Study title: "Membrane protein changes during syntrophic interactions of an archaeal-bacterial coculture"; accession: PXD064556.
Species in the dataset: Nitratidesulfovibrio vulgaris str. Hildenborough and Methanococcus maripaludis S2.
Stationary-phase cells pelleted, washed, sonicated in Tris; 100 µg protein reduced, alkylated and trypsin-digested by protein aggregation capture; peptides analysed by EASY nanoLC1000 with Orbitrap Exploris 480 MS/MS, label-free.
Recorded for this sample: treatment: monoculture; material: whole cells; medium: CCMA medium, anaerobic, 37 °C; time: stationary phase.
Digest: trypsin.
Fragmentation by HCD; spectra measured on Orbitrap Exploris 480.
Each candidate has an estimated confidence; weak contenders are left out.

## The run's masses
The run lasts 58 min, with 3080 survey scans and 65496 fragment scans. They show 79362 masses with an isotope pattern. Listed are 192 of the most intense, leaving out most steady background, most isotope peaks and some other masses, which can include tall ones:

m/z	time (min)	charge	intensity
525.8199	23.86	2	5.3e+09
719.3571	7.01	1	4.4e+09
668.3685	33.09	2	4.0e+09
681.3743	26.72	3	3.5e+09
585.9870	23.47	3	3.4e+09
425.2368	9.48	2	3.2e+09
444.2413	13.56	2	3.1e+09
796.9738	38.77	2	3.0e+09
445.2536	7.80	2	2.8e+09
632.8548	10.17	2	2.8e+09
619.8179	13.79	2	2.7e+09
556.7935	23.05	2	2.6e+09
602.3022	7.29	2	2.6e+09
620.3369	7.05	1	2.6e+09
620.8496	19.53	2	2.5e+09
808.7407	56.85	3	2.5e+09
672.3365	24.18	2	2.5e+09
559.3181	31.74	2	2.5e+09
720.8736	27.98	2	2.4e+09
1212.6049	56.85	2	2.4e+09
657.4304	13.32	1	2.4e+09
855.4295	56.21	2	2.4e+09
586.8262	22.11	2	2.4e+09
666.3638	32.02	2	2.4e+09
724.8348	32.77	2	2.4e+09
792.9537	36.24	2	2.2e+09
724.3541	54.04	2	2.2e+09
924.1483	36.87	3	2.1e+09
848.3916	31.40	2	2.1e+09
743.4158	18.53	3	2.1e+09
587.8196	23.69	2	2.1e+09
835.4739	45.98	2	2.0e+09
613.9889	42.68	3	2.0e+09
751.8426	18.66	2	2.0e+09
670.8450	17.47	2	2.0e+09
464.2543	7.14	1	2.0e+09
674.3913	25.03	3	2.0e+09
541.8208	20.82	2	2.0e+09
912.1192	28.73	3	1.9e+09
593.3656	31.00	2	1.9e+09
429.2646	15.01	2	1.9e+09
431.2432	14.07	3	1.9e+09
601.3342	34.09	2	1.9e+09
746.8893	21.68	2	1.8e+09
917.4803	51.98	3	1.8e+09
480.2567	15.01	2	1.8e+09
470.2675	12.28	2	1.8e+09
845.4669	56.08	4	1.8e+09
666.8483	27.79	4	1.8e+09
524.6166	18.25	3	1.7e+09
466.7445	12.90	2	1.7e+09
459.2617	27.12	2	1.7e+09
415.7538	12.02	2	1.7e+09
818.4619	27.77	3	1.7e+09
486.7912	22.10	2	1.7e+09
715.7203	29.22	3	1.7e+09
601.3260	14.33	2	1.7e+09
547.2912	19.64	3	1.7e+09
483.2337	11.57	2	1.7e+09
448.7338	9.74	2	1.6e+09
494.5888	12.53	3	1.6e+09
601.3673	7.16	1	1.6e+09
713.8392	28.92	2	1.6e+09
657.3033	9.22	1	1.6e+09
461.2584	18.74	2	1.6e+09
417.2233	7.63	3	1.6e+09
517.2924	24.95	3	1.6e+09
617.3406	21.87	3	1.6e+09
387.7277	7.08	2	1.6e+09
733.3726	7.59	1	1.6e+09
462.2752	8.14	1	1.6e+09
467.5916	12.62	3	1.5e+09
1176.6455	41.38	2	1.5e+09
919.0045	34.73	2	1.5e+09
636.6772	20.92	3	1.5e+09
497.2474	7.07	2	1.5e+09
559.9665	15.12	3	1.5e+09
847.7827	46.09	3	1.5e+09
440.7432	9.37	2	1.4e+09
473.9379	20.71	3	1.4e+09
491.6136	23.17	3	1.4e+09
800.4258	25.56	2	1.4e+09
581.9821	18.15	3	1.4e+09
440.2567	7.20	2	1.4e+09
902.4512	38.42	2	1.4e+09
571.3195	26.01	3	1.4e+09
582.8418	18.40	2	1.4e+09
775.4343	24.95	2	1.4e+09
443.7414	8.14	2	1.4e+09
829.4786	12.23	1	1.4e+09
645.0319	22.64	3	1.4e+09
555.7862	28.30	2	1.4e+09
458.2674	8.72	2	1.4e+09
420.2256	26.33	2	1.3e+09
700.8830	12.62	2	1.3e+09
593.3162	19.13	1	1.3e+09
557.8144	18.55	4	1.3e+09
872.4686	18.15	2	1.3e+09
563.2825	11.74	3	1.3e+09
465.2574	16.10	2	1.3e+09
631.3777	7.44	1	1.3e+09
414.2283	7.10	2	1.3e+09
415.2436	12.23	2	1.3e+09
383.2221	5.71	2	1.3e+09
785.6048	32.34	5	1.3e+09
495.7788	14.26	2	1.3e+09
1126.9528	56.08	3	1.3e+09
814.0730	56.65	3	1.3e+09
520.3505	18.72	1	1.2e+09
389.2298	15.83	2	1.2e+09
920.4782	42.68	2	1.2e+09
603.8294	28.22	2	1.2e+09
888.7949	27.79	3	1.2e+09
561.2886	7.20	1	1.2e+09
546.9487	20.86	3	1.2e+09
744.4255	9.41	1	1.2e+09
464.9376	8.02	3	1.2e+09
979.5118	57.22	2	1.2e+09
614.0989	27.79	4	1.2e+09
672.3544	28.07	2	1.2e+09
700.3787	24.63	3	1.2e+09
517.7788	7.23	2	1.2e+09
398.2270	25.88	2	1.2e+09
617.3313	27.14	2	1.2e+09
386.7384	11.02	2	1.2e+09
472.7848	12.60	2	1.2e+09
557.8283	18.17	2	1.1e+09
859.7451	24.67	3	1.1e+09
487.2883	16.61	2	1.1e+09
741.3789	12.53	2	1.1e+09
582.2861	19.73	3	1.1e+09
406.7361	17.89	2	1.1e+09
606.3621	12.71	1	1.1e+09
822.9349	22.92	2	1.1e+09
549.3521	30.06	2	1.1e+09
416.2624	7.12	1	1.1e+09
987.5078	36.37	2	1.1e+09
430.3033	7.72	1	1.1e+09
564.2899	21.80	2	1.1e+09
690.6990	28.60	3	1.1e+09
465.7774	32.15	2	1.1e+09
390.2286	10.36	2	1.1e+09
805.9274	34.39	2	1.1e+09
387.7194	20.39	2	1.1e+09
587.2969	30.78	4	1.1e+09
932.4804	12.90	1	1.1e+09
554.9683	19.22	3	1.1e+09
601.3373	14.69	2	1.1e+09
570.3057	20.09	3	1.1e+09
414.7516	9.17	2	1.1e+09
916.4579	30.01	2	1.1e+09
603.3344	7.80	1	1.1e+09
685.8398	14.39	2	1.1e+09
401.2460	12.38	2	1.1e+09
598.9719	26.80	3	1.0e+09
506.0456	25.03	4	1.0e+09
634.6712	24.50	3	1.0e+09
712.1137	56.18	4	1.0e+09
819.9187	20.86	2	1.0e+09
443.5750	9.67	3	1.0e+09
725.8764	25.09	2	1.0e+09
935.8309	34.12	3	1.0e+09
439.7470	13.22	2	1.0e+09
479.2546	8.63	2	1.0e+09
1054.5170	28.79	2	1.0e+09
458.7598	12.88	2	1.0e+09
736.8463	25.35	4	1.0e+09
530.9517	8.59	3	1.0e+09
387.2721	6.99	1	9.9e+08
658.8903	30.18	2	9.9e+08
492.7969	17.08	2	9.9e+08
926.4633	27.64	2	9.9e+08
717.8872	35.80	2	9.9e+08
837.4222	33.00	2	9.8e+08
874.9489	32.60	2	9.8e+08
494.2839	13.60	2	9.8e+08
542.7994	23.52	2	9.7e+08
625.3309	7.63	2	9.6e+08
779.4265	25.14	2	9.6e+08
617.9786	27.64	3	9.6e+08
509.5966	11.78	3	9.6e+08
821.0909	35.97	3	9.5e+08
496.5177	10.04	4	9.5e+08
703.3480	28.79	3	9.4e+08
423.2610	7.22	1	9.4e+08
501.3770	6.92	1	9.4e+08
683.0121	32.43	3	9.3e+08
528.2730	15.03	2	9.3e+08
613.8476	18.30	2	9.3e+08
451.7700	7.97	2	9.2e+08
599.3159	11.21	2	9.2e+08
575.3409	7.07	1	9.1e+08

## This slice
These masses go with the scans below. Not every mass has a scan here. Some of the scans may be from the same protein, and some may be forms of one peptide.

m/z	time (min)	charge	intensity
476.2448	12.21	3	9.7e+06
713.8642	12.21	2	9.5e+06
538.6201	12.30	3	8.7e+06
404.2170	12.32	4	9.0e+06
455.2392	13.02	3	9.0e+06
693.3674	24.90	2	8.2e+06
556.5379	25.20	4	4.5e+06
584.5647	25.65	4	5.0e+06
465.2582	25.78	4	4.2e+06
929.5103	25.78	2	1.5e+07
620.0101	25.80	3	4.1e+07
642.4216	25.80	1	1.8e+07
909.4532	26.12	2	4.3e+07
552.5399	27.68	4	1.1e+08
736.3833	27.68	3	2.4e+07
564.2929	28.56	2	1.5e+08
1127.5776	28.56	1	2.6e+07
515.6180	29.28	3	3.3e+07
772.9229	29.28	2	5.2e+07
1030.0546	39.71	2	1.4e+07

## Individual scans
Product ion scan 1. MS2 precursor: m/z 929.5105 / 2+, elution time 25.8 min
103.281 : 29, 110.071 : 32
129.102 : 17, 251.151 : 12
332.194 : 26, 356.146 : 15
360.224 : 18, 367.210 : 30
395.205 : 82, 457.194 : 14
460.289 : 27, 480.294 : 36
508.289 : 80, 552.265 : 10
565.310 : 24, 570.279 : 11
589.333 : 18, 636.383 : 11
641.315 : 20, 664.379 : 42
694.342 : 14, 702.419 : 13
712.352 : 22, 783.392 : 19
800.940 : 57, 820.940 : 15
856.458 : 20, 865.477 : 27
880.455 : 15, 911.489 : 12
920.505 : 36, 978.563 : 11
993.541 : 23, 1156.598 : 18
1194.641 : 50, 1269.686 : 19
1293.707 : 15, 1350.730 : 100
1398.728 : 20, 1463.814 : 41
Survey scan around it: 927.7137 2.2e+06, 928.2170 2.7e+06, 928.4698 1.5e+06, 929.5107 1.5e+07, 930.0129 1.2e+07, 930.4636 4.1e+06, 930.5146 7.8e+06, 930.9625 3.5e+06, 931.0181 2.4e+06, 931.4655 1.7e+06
Call: SGLHLGVSEIYLEKNAK
Posterior probability: 99%
Protein: FeS cluster assembly protein SufB (sufB, A0A2L1CCF2)
What each peak is: imm H 110.07 | y1-H2O 129.10 | internal LH 251.15 | y3 332.19 | a4 367.21 | b4 395.21 | y4 460.29 | a5 480.29 | b5 508.29 | b6 565.31 | y5 589.33 | a7 636.38 | b7 664.38 | y6 702.42 | y14^2 800.94 | b15^2 820.94 | b16^2 856.46 | y7 865.48 | b9 880.46 | p-H2O^2 920.51 | y8 978.56 | b10 993.54 | b11 1156.60 | y10 1194.64 | b12 1269.69 | y11 1293.71 | y12 1350.73 | b13 1398.73 | y13 1463.81

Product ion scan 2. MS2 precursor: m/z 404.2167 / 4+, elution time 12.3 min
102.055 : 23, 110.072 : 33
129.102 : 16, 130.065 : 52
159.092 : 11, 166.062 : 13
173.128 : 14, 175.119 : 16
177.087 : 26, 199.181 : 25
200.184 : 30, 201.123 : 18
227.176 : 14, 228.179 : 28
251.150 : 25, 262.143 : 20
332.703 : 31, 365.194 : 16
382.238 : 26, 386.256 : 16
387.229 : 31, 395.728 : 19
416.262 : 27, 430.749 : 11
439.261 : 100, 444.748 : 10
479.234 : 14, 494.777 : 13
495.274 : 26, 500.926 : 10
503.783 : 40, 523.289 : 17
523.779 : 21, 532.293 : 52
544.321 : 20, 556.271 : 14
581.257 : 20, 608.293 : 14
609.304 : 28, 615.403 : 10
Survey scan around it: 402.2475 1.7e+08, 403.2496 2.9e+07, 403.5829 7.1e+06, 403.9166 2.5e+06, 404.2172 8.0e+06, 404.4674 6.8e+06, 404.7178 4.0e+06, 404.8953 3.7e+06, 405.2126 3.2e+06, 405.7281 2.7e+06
Call: IHNWGENVHVRPR
Posterior probability: 99%
Protein: FeS cluster assembly protein SufB (sufB, A0A2L1CCF2)
What each peak is: imm E 102.06 | imm H 110.07 | imm W 159.09 | y1 175.12 | b2 251.15 | y5^2 332.70 | b3 365.19 | y6^2 382.24 | y7-NH3^2 430.75 | y7^2 439.26 | y8-H2O^2 494.78 | y8-NH3^2 495.27 | y12^3 500.93 | y8^2 503.78 | y9-H2O^2 523.29 | y9-NH3^2 523.78 | y9^2 532.29 | b5 608.29

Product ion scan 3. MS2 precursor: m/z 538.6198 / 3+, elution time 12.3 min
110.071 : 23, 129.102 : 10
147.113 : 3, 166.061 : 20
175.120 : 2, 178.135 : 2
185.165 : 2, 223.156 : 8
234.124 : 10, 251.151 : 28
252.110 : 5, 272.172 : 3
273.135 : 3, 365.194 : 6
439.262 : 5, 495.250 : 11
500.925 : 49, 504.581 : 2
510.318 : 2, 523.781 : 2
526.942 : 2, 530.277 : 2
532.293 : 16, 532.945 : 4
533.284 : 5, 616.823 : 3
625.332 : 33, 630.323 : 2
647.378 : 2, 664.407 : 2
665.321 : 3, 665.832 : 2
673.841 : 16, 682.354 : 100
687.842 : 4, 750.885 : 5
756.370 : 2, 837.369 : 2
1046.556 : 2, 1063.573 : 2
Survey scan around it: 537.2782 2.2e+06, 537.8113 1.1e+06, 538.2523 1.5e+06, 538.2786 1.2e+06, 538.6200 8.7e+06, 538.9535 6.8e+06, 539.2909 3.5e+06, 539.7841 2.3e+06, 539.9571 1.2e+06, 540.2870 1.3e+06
The same neutral mass as scan 2, at another charge and at about the same time. The peaks in common include scan 2's b2, b3, y1, y7^2, y9^2 and y12^3.
Call: IHNWGENVHVRPR
Posterior probability: 99%
Protein: FeS cluster assembly protein SufB (sufB, A0A2L1CCF2)
What each peak is: imm H 110.07 | y1 175.12 | a2 223.16 | b2 251.15 | internal HN 252.11 | y2 272.17 | b3 365.19 | y7^2 439.26 | y12^3 500.93 | y4-NH3 510.32 | y9-NH3^2 523.78 | y9^2 532.29 | p-NH3^3 532.95 | p-NH3^3 M+1 533.28 | y10-NH3^2 616.82 | y10^2 625.33 | y5-NH3 647.38 | y5 664.41 | y11-NH3^2 673.84 | y11^2 682.35 | y12^2 750.89 | y9-NH3 1046.56 | y9 1063.57

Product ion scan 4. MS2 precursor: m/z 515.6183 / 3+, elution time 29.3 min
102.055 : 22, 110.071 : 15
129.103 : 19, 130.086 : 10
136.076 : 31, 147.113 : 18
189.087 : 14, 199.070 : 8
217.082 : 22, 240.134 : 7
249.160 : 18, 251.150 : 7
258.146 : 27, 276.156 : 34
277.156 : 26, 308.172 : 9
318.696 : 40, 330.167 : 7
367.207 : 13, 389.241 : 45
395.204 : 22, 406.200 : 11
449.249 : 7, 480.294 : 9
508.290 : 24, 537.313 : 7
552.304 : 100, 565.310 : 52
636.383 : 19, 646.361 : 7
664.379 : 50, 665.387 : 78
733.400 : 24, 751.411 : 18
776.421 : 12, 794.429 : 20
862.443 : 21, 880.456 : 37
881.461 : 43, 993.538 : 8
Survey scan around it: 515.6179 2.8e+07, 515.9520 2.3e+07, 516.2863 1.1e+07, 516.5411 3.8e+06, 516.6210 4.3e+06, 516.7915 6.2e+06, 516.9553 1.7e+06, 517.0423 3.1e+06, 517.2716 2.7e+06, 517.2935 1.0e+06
Compared with scan 1, this peptide measures about 313.17 Da lighter. Shared peaks include that scan's b4, b5, b6, b7, b9 and b10. Moved by the same mass: scan 1's y4 to 147.11 (y1 here), y5 to 276.16 (y2 here), y6 to 389.24 (y3 here), y7 to 552.30 (y4 here), y8 to 665.39 (y5 here).
Call: SGLHLGVSEIYLEK
Posterior probability: 99%
Protein: FeS cluster assembly protein SufB (sufB, A0A2L1CCF2)
What each peak is: imm E 102.06 | imm H 110.07 | y1-H2O 129.10 | y1-NH3 130.09 | imm Y 136.08 | y1 147.11 | internal SE-CO 189.09 | internal SE-H2O 199.07 | internal SE 217.08 | b3-H2O 240.13 | internal IY-CO 249.16 | internal LH 251.15 | b3 258.15 | y2 276.16 | internal IY 277.16 | internal GLH 308.17 | internal SEI 330.17 | b8-H2O^2 367.21 | y3 389.24 | b4 395.20 | internal EIY 406.20 | a5 480.29 | b5 508.29 | a6 537.31 | y4 552.30 | b6 565.31 | a7 636.38 | b7-H2O 646.36 | b7 664.38 | y5 665.39 | b8-H2O 733.40 | b8 751.41 | y6-H2O 776.42 | y6 794.43 | b9-H2O 862.44 | b9 880.46 | y7 881.46 | b10 993.54

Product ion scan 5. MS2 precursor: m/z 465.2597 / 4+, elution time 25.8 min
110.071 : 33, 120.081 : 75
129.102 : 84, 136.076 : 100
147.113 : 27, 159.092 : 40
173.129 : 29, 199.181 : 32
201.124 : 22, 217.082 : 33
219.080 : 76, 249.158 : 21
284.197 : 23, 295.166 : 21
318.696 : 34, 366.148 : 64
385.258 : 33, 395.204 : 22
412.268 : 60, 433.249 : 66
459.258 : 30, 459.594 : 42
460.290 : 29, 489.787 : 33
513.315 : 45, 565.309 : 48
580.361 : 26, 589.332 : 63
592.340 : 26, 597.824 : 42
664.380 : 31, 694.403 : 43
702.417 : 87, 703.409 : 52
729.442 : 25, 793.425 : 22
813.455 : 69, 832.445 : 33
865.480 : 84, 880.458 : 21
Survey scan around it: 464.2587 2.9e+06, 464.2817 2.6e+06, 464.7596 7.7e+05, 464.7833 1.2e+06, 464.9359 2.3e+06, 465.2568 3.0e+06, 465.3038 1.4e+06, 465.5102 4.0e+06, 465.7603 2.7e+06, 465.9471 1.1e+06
Same neutral mass as scan 1, at another charge and at about the same time. Recurring here: scan 1's b4, b6, b7, b9, y4, y5, y6 and y7.
Call: SGLHLGVSEIYLEKNAK
Posterior probability: 99%
Protein: FeS cluster assembly protein SufB (sufB, A0A2L1CCF2)
What each peak is: imm H 110.07 | y1-H2O 129.10 | imm Y 136.08 | y1 147.11 | y2-NH3 201.12 | internal SE 217.08 | y5^2 295.17 | b4 395.20 | y7^2 433.25 | y4 460.29 | y8^2 489.79 | b6 565.31 | y5 589.33 | y10^2 597.82 | b7 664.38 | y6 702.42 | y7 865.48 | b9 880.46
Another precursor seems to contribute: RLAAPANWQLPR [z=3] - y3 385.26 | b4 412.27 | y4 513.32 | b6 580.36 | b7 694.40

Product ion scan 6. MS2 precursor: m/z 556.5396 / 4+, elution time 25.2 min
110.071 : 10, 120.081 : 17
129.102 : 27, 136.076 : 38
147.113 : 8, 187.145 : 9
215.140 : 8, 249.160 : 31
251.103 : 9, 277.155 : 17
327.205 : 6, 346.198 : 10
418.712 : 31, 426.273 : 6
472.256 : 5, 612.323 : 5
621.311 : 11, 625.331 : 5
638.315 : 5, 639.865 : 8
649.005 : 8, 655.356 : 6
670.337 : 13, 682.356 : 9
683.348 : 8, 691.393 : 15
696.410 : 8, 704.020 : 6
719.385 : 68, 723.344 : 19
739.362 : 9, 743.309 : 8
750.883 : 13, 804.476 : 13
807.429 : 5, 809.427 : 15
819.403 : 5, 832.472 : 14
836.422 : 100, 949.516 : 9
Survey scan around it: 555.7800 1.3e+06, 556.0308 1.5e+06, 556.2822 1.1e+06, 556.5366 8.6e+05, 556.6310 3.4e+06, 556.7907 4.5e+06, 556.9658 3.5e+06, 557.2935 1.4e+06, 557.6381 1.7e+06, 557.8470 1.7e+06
Compared with scan 3, this peptide measures about 609.29 Da heavier. The peaks in common include scan 3's y10^2, y11^2 and y12^2. Moved by the same mass, divided by the ion's charge: that scan's y12^3 to 704.02 (y17^3 here).
Call: LTFTM[Oxidation]IHNWGENVHVRPR
Posterior probability: 90%
Protein: FeS cluster assembly protein SufB (sufB, A0A2L1CCF2)
What each peak is: imm H 110.07 | imm F 120.08 | a2 187.15 | b2 215.14 | y15^3 621.31 | y10^2 625.33 | y16^3 670.34 | y11^2 682.36 | y17^3 704.02 | y12^2 750.88 | y13^2 807.43
Another precursor seems to contribute: ARTLGGYIPTNETFK [z=3] - y1 147.11 | y5 638.32 | b7 719.39 | y6 739.36 | b8 832.47 | y7 836.42

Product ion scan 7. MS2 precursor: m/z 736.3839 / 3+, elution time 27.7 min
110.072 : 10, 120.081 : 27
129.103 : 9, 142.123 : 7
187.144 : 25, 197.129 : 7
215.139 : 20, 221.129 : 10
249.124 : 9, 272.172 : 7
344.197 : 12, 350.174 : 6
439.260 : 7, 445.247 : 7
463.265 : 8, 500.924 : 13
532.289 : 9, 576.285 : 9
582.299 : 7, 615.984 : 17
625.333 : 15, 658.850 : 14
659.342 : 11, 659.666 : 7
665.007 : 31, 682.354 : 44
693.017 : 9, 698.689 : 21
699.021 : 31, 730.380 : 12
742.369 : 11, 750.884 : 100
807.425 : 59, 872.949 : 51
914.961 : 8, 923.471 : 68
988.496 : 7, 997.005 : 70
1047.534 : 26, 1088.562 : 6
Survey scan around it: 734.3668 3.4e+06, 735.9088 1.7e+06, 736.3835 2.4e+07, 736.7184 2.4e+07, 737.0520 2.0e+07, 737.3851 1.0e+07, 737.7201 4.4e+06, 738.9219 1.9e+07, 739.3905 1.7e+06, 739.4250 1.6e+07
Compared with scan 6, the neutral mass is about 16.00 Da lighter. Shared peaks include scan 6's b2, y10^2, y11^2, y12^2 and y13^2. Shifted by that mass, divided by the ion's charge: that scan's y15^3 to 615.98, y16^3 to 665.01, y17^3 to 698.69.
Call: LTFTMIHNWGENVHVRPR
Posterior probability: 99%
Protein: FeS cluster assembly protein SufB (sufB, A0A2L1CCF2)
What each peak is: imm H 110.07 | imm F 120.08 | a2 187.14 | b2-H2O 197.13 | b2 215.14 | internal TF-CO 221.13 | internal TF 249.12 | y2 272.17 | b3-H2O 344.20 | internal TFT 350.17 | y7^2 439.26 | b4-H2O 445.25 | y9^2 532.29 | b5-H2O 576.29 | y15^3 615.98 | y10^2 625.33 | y16^3 665.01 | y11^2 682.35 | y17^3 698.69 | y17^3 M+1 699.02 | p-H2O^3 730.38 | y12-NH3^2 742.37 | y12^2 750.88 | y13^2 807.43 | y14^2 872.95 | y15-NH3^2 914.96 | y15^2 923.47 | y16-NH3^2 988.50 | y16^2 997.01 | y17^2 1047.53

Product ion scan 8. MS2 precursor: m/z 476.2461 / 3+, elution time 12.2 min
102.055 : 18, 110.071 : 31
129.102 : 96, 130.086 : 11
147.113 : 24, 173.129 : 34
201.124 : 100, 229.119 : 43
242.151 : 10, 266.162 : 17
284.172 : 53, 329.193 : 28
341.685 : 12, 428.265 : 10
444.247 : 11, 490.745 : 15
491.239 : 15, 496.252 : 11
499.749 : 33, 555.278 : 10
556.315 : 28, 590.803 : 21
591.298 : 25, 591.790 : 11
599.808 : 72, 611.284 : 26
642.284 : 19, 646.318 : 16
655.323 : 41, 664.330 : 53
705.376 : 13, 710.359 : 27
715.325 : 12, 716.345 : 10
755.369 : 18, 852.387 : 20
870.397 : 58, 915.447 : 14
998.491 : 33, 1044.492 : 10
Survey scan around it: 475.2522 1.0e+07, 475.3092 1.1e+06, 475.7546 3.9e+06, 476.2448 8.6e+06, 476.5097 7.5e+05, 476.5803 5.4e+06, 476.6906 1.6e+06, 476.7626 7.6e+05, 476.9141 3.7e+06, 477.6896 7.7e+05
Call: VESLKDLNEDHK
Posterior probability: 99%
Protein: FeS cluster assembly protein SufB (sufB, A0A2L1CCF2)
What each peak is: imm E 102.06 | imm H 110.07 | y1-H2O 129.10 | y1-NH3 130.09 | y1 147.11 | a2 201.12 | b2 229.12 | y2-H2O 266.16 | y2 284.17 | internal SLKD 444.25 | y8-H2O^2 490.75 | y8-NH3^2 491.24 | y8^2 499.75 | y10-H2O^2 590.80 | y10-NH3^2 591.30 | y10^2 599.81 | y5 642.28 | y11^2 664.33 | y6 755.37 | y7-H2O 852.39 | y7 870.40 | y8 998.49

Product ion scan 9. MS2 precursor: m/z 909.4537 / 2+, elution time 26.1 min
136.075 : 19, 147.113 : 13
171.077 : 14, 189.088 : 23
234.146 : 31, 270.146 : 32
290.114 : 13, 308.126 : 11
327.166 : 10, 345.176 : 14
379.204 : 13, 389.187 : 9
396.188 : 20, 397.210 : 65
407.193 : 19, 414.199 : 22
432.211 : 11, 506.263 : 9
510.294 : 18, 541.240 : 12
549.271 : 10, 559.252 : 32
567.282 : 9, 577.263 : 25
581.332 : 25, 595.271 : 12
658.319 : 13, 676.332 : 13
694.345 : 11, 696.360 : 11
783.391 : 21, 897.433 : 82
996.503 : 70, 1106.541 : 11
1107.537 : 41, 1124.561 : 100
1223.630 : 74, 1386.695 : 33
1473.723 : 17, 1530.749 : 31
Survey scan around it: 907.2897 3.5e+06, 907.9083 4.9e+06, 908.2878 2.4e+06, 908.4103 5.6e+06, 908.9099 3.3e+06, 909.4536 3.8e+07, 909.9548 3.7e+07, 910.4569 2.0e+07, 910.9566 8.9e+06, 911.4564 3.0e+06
Call: STVGSYVQVNSDAIYSK
Posterior probability: 99%
Protein: FeS cluster assembly protein SufB (sufB, A0A2L1CCF2)
What each peak is: imm Y 136.08 | y1 147.11 | b2-H2O 171.08 | b2 189.09 | y2 234.15 | b3-H2O 270.15 | internal GSY-H2O 290.11 | internal GSY 308.13 | b4-H2O 327.17 | b4 345.18 | y3 397.21 | internal VGSY 407.19 | b5-H2O 414.20 | b5 432.21 | y4 510.29 | a6 567.28 | b6-H2O 577.26 | y5 581.33 | b6 595.27 | b7-H2O 676.33 | b7 694.35 | y6 696.36 | y7 783.39 | y8 897.43 | y9 996.50 | y10-H2O 1106.54 | y10-NH3 1107.54 | y10 1124.56 | y11 1223.63 | y12 1386.70 | y13 1473.72 | y14 1530.75

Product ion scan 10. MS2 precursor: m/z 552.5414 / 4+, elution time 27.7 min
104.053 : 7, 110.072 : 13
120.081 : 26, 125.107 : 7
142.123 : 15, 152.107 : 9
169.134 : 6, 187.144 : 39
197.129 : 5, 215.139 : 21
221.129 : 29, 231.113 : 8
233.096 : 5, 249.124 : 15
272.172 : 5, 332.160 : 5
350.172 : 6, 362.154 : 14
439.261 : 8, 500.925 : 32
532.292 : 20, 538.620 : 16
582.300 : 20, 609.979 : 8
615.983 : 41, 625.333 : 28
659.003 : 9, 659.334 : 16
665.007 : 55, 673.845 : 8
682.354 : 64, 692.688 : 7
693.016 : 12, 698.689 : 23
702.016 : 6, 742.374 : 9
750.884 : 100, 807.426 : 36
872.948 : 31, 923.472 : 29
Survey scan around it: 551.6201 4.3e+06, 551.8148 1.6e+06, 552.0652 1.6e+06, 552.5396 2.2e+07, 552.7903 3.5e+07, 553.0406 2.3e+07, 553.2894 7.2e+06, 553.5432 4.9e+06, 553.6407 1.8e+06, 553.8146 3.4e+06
Same neutral mass as scan 7, in a different charge state and at about the same time. Recurring here: that scan's y11^2, y12^2, y13^2, y14^2, y15^2, y15^3, y16^3 and y17^3.
Call: LTFTMIHNWGENVHVRPR
Posterior probability: 99%
Protein: FeS cluster assembly protein SufB (sufB, A0A2L1CCF2)
What each peak is: imm M 104.05 | imm H 110.07 | imm F 120.08 | a2 187.14 | b2-H2O 197.13 | b2 215.14 | internal TF-CO 221.13 | internal TF-H2O 231.11 | internal TM 233.10 | internal TF 249.12 | y2 272.17 | internal TFT-H2O 332.16 | internal TFT 350.17 | y7^2 439.26 | y12^3 500.93 | y9^2 532.29 | y13^3 538.62 | y14^3 582.30 | y15^3 615.98 | y10^2 625.33 | y16^3 665.01 | y11-NH3^2 673.85 | y11^2 682.35 | y17^3 698.69 | y12-NH3^2 742.37 | y12^2 750.88 | y13^2 807.43 | y14^2 872.95 | y15^2 923.47

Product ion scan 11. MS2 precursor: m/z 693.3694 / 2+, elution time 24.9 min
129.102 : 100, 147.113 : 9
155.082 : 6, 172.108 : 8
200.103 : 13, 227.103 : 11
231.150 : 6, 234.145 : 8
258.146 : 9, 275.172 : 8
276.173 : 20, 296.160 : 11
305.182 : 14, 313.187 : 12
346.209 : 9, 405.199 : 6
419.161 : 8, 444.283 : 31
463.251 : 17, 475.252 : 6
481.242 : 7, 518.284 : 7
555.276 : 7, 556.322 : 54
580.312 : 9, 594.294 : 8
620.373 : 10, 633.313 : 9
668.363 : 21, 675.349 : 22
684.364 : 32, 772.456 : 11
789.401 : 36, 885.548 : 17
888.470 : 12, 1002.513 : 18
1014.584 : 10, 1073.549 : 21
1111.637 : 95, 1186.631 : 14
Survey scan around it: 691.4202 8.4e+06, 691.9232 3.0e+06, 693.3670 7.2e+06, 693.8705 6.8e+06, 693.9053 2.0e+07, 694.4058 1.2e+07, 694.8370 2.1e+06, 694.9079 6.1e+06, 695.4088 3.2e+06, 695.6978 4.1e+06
Call: QALANVGVDIEEK
Posterior probability: 99%
Protein: FeS cluster assembly protein SufB (sufB, A0A2L1CCF2)
What each peak is: y1-H2O 129.10 | y1 147.11 | a2 172.11 | b2 200.10 | y2-H2O 258.15 | b3-NH3 296.16 | b3 313.19 | y3 405.20 | b5-NH3 481.24 | y4 518.28 | b6-NH3 580.31 | y5 633.31 | p-H2O^2 684.36 | y7 789.40 | y8 888.47 | y9 1002.51 | y10 1073.55 | y11 1186.63
Another precursor seems to contribute: FKPELTNIPISK [z=2] - y2 234.15 | b2 276.17 | y4 444.28 | y7 772.46 | y8 885.55 | y9 1014.58 | y10 1111.64

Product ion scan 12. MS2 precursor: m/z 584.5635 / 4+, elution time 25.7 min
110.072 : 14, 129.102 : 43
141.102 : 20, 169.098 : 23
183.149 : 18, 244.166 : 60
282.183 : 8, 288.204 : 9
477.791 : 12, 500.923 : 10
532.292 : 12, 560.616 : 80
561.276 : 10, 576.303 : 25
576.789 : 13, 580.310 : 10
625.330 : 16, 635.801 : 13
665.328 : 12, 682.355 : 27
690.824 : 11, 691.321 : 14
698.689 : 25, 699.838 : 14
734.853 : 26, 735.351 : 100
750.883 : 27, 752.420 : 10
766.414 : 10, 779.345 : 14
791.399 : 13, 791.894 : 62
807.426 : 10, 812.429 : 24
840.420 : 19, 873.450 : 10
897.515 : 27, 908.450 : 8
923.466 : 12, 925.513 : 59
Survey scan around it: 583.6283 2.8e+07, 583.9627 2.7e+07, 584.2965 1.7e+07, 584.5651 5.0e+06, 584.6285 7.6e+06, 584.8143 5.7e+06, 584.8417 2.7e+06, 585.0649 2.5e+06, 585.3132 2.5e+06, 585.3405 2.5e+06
Against scan 10, the neutral mass is about 128.09 Da heavier. Shared peaks include that scan's y9^2, y10^2, y11^2, y12^2, y12^3, y13^2, y15^2 and y17^3.
Call: KLTFTMIHNWGENVHVRPR
Posterior probability: 90%
Protein: FeS cluster assembly protein SufB (sufB, A0A2L1CCF2)
What each peak is: imm H 110.07 | y12^3 500.92 | y9^2 532.29 | p-NH3^4 580.31 | y10^2 625.33 | y11^2 682.36 | y17^3 698.69 | y12^2 750.88 | y13^2 807.43 | y15^2 923.47

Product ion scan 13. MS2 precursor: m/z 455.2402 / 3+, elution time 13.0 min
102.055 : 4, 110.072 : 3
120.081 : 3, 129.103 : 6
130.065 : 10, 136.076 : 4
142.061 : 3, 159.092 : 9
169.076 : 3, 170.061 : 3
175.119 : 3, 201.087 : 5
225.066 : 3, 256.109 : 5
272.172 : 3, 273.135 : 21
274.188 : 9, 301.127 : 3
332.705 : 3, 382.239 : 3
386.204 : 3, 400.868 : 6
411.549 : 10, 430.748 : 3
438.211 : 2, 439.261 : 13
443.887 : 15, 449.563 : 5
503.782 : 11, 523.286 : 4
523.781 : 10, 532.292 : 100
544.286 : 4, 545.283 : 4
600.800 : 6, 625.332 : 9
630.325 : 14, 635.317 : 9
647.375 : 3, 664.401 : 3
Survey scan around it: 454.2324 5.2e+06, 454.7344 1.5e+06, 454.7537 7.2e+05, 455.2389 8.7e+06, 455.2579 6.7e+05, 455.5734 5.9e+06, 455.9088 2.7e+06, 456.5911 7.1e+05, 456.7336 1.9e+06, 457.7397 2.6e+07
Compared with scan 3, the neutral mass is about 250.14 Da lighter. The peaks in common include that scan's y1, y2, y5, y7^2, y9^2 and y10^2.
Call: NWGENVHVRPR
Posterior probability: 99%
Protein: FeS cluster assembly protein SufB (sufB, A0A2L1CCF2)
What each peak is: imm E 102.06 | imm H 110.07 | imm W 159.09 | y1 175.12 | y2 272.17 | a2 273.14 | b2 301.13 | y5^2 332.71 | y6^2 382.24 | y7-NH3^2 430.75 | y7^2 439.26 | p-NH3^3 449.56 | y8^2 503.78 | y9-H2O^2 523.29 | y9-NH3^2 523.78 | y9^2 532.29 | y10^2 625.33 | y5-NH3 647.38 | y5 664.40

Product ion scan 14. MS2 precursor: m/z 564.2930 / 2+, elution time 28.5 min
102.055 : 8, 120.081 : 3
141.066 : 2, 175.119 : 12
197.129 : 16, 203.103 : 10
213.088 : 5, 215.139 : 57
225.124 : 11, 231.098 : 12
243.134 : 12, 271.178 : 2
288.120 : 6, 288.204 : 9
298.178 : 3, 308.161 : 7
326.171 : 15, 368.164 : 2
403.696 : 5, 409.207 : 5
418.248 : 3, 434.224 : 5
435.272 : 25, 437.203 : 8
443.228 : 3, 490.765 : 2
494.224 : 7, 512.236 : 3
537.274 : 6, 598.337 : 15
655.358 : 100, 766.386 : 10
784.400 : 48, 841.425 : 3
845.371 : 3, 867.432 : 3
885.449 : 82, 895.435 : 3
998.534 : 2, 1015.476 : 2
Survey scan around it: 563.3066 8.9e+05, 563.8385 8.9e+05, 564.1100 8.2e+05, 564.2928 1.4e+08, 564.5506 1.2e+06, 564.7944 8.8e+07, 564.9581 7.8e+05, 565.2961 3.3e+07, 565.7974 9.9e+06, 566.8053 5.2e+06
Call: ELTEGYFIR
Posterior probability: 99%
Protein: FeS cluster assembly protein SufB (sufB, A0A2L1CCF2)
What each peak is: a1 102.06 | imm F 120.08 | y1 175.12 | internal TE-CO 203.10 | internal TE-H2O 213.09 | a2 215.14 | b2-H2O 225.12 | internal TE 231.10 | b2 243.13 | y2-NH3 271.18 | internal TEG 288.12 | y2 288.20 | b3-H2O 326.17 | internal GYF 368.16 | y3-NH3 418.25 | y7-H2O^2 434.22 | y3 435.27 | y7^2 443.23 | y8-H2O^2 490.77 | b5-H2O 512.24 | y4 598.34 | y5 655.36 | y6-H2O 766.39 | y6 784.40 | y7-H2O 867.43 | y7 885.45 | y8 998.53

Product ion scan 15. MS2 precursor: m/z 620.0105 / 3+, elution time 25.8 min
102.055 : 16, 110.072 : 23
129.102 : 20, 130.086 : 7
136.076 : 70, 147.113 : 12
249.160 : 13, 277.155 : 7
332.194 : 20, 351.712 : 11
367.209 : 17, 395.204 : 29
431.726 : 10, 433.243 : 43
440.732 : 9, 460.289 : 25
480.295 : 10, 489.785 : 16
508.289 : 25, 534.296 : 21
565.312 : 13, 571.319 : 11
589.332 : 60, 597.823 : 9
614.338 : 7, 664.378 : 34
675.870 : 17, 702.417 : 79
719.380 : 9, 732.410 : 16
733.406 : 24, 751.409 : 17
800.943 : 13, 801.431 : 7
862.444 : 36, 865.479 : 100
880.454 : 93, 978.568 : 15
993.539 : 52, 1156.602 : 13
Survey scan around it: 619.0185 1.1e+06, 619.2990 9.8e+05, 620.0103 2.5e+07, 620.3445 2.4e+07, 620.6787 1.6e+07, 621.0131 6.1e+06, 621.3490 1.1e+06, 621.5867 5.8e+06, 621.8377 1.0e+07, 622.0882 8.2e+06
The same neutral mass as scan 5, at another charge and at about the same time. Shared peaks include that scan's y1, y4, y5, y6, y7, y7^2, y8^2 and y10^2.
Call: SGLHLGVSEIYLEKNAK
Posterior probability: 99%
Protein: FeS cluster assembly protein SufB (sufB, A0A2L1CCF2)
What each peak is: imm E 102.06 | imm H 110.07 | y1-H2O 129.10 | y1-NH3 130.09 | imm Y 136.08 | y1 147.11 | internal IY-CO 249.16 | internal IY 277.16 | y3 332.19 | y6^2 351.71 | a4 367.21 | b4 395.20 | b9-H2O^2 431.73 | y7^2 433.24 | b9^2 440.73 | y4 460.29 | a5 480.30 | y8^2 489.79 | b5 508.29 | y14^3 534.30 | b6 565.31 | y5-H2O 571.32 | y5 589.33 | y10^2 597.82 | p-NH3^3 614.34 | b7 664.38 | y12^2 675.87 | y6 702.42 | y13^2 732.41 | b8-H2O 733.41 | b8 751.41 | y14^2 800.94 | b9-H2O 862.44 | y7 865.48 | b9 880.45 | y8 978.57 | b10 993.54 | b11 1156.60

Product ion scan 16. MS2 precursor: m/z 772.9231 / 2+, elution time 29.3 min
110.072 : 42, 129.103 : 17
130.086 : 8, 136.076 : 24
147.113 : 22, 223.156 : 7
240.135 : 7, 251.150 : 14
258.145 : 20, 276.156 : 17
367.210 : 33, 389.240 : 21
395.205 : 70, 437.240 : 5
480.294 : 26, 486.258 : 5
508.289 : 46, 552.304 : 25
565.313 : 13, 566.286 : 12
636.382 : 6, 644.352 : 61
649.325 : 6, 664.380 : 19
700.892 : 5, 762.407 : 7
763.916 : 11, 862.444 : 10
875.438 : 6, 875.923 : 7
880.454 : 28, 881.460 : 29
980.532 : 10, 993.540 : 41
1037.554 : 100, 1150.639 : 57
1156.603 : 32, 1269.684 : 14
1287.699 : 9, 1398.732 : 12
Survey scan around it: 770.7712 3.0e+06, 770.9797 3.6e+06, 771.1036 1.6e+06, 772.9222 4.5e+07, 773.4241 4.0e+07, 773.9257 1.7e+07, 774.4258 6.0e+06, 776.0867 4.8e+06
Same neutral mass as scan 4, in a different charge state and at about the same time. Shared peaks include that scan's b7, b9, b10, y1, y2, y3, y4 and y7.
Call: SGLHLGVSEIYLEK
Posterior probability: 99%
Protein: FeS cluster assembly protein SufB (sufB, A0A2L1CCF2)
What each peak is: imm H 110.07 | y1-H2O 129.10 | y1-NH3 130.09 | imm Y 136.08 | y1 147.11 | internal LH-CO 223.16 | b3-H2O 240.14 | internal LH 251.15 | b3 258.15 | y2 276.16 | a4 367.21 | y3 389.24 | b4 395.21 | a5 480.29 | b5 508.29 | y4 552.30 | b6 565.31 | a7 636.38 | y11^2 644.35 | b7 664.38 | y12^2 700.89 | p-H2O^2 763.92 | b9-H2O 862.44 | b9 880.45 | y7 881.46 | y8 980.53 | b10 993.54 | y9 1037.55 | y10 1150.64 | b11 1156.60 | b12 1269.68 | y11 1287.70 | b13 1398.73

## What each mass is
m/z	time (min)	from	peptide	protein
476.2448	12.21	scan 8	VESLKDLNEDHK	sufB
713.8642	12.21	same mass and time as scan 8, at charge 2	VESLKDLNEDHK	sufB
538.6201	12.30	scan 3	IHNWGENVHVRPR	sufB
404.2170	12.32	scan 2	IHNWGENVHVRPR	sufB
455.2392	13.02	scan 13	NWGENVHVRPR	sufB
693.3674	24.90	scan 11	QALANVGVDIEEK	sufB
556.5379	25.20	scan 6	LTFTM[Oxidation]IHNWGENVHVRPR	sufB
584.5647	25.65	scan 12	KLTFTMIHNWGENVHVRPR	sufB
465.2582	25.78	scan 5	SGLHLGVSEIYLEKNAK	sufB
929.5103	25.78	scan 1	SGLHLGVSEIYLEKNAK	sufB
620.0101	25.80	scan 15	SGLHLGVSEIYLEKNAK	sufB
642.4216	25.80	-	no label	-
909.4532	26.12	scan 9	STVGSYVQVNSDAIYSK	sufB
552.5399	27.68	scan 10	LTFTMIHNWGENVHVRPR	sufB
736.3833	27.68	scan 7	LTFTMIHNWGENVHVRPR	sufB
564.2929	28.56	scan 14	ELTEGYFIR	sufB
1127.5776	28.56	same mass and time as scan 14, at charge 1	ELTEGYFIR	sufB
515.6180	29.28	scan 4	SGLHLGVSEIYLEK	sufB
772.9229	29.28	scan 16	SGLHLGVSEIYLEK	sufB
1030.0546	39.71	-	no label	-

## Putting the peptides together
- Scans 1, 2, 3, 4, 5, 6, 7, 8, 9, 10, 11, 12, 13, 14, 15 and 16: 10 peptides of FeS cluster assembly protein SufB (sufB, A0A2L1CCF2). These scans cover residues 43-84, 124-132 and 184-218 of its 408 residues.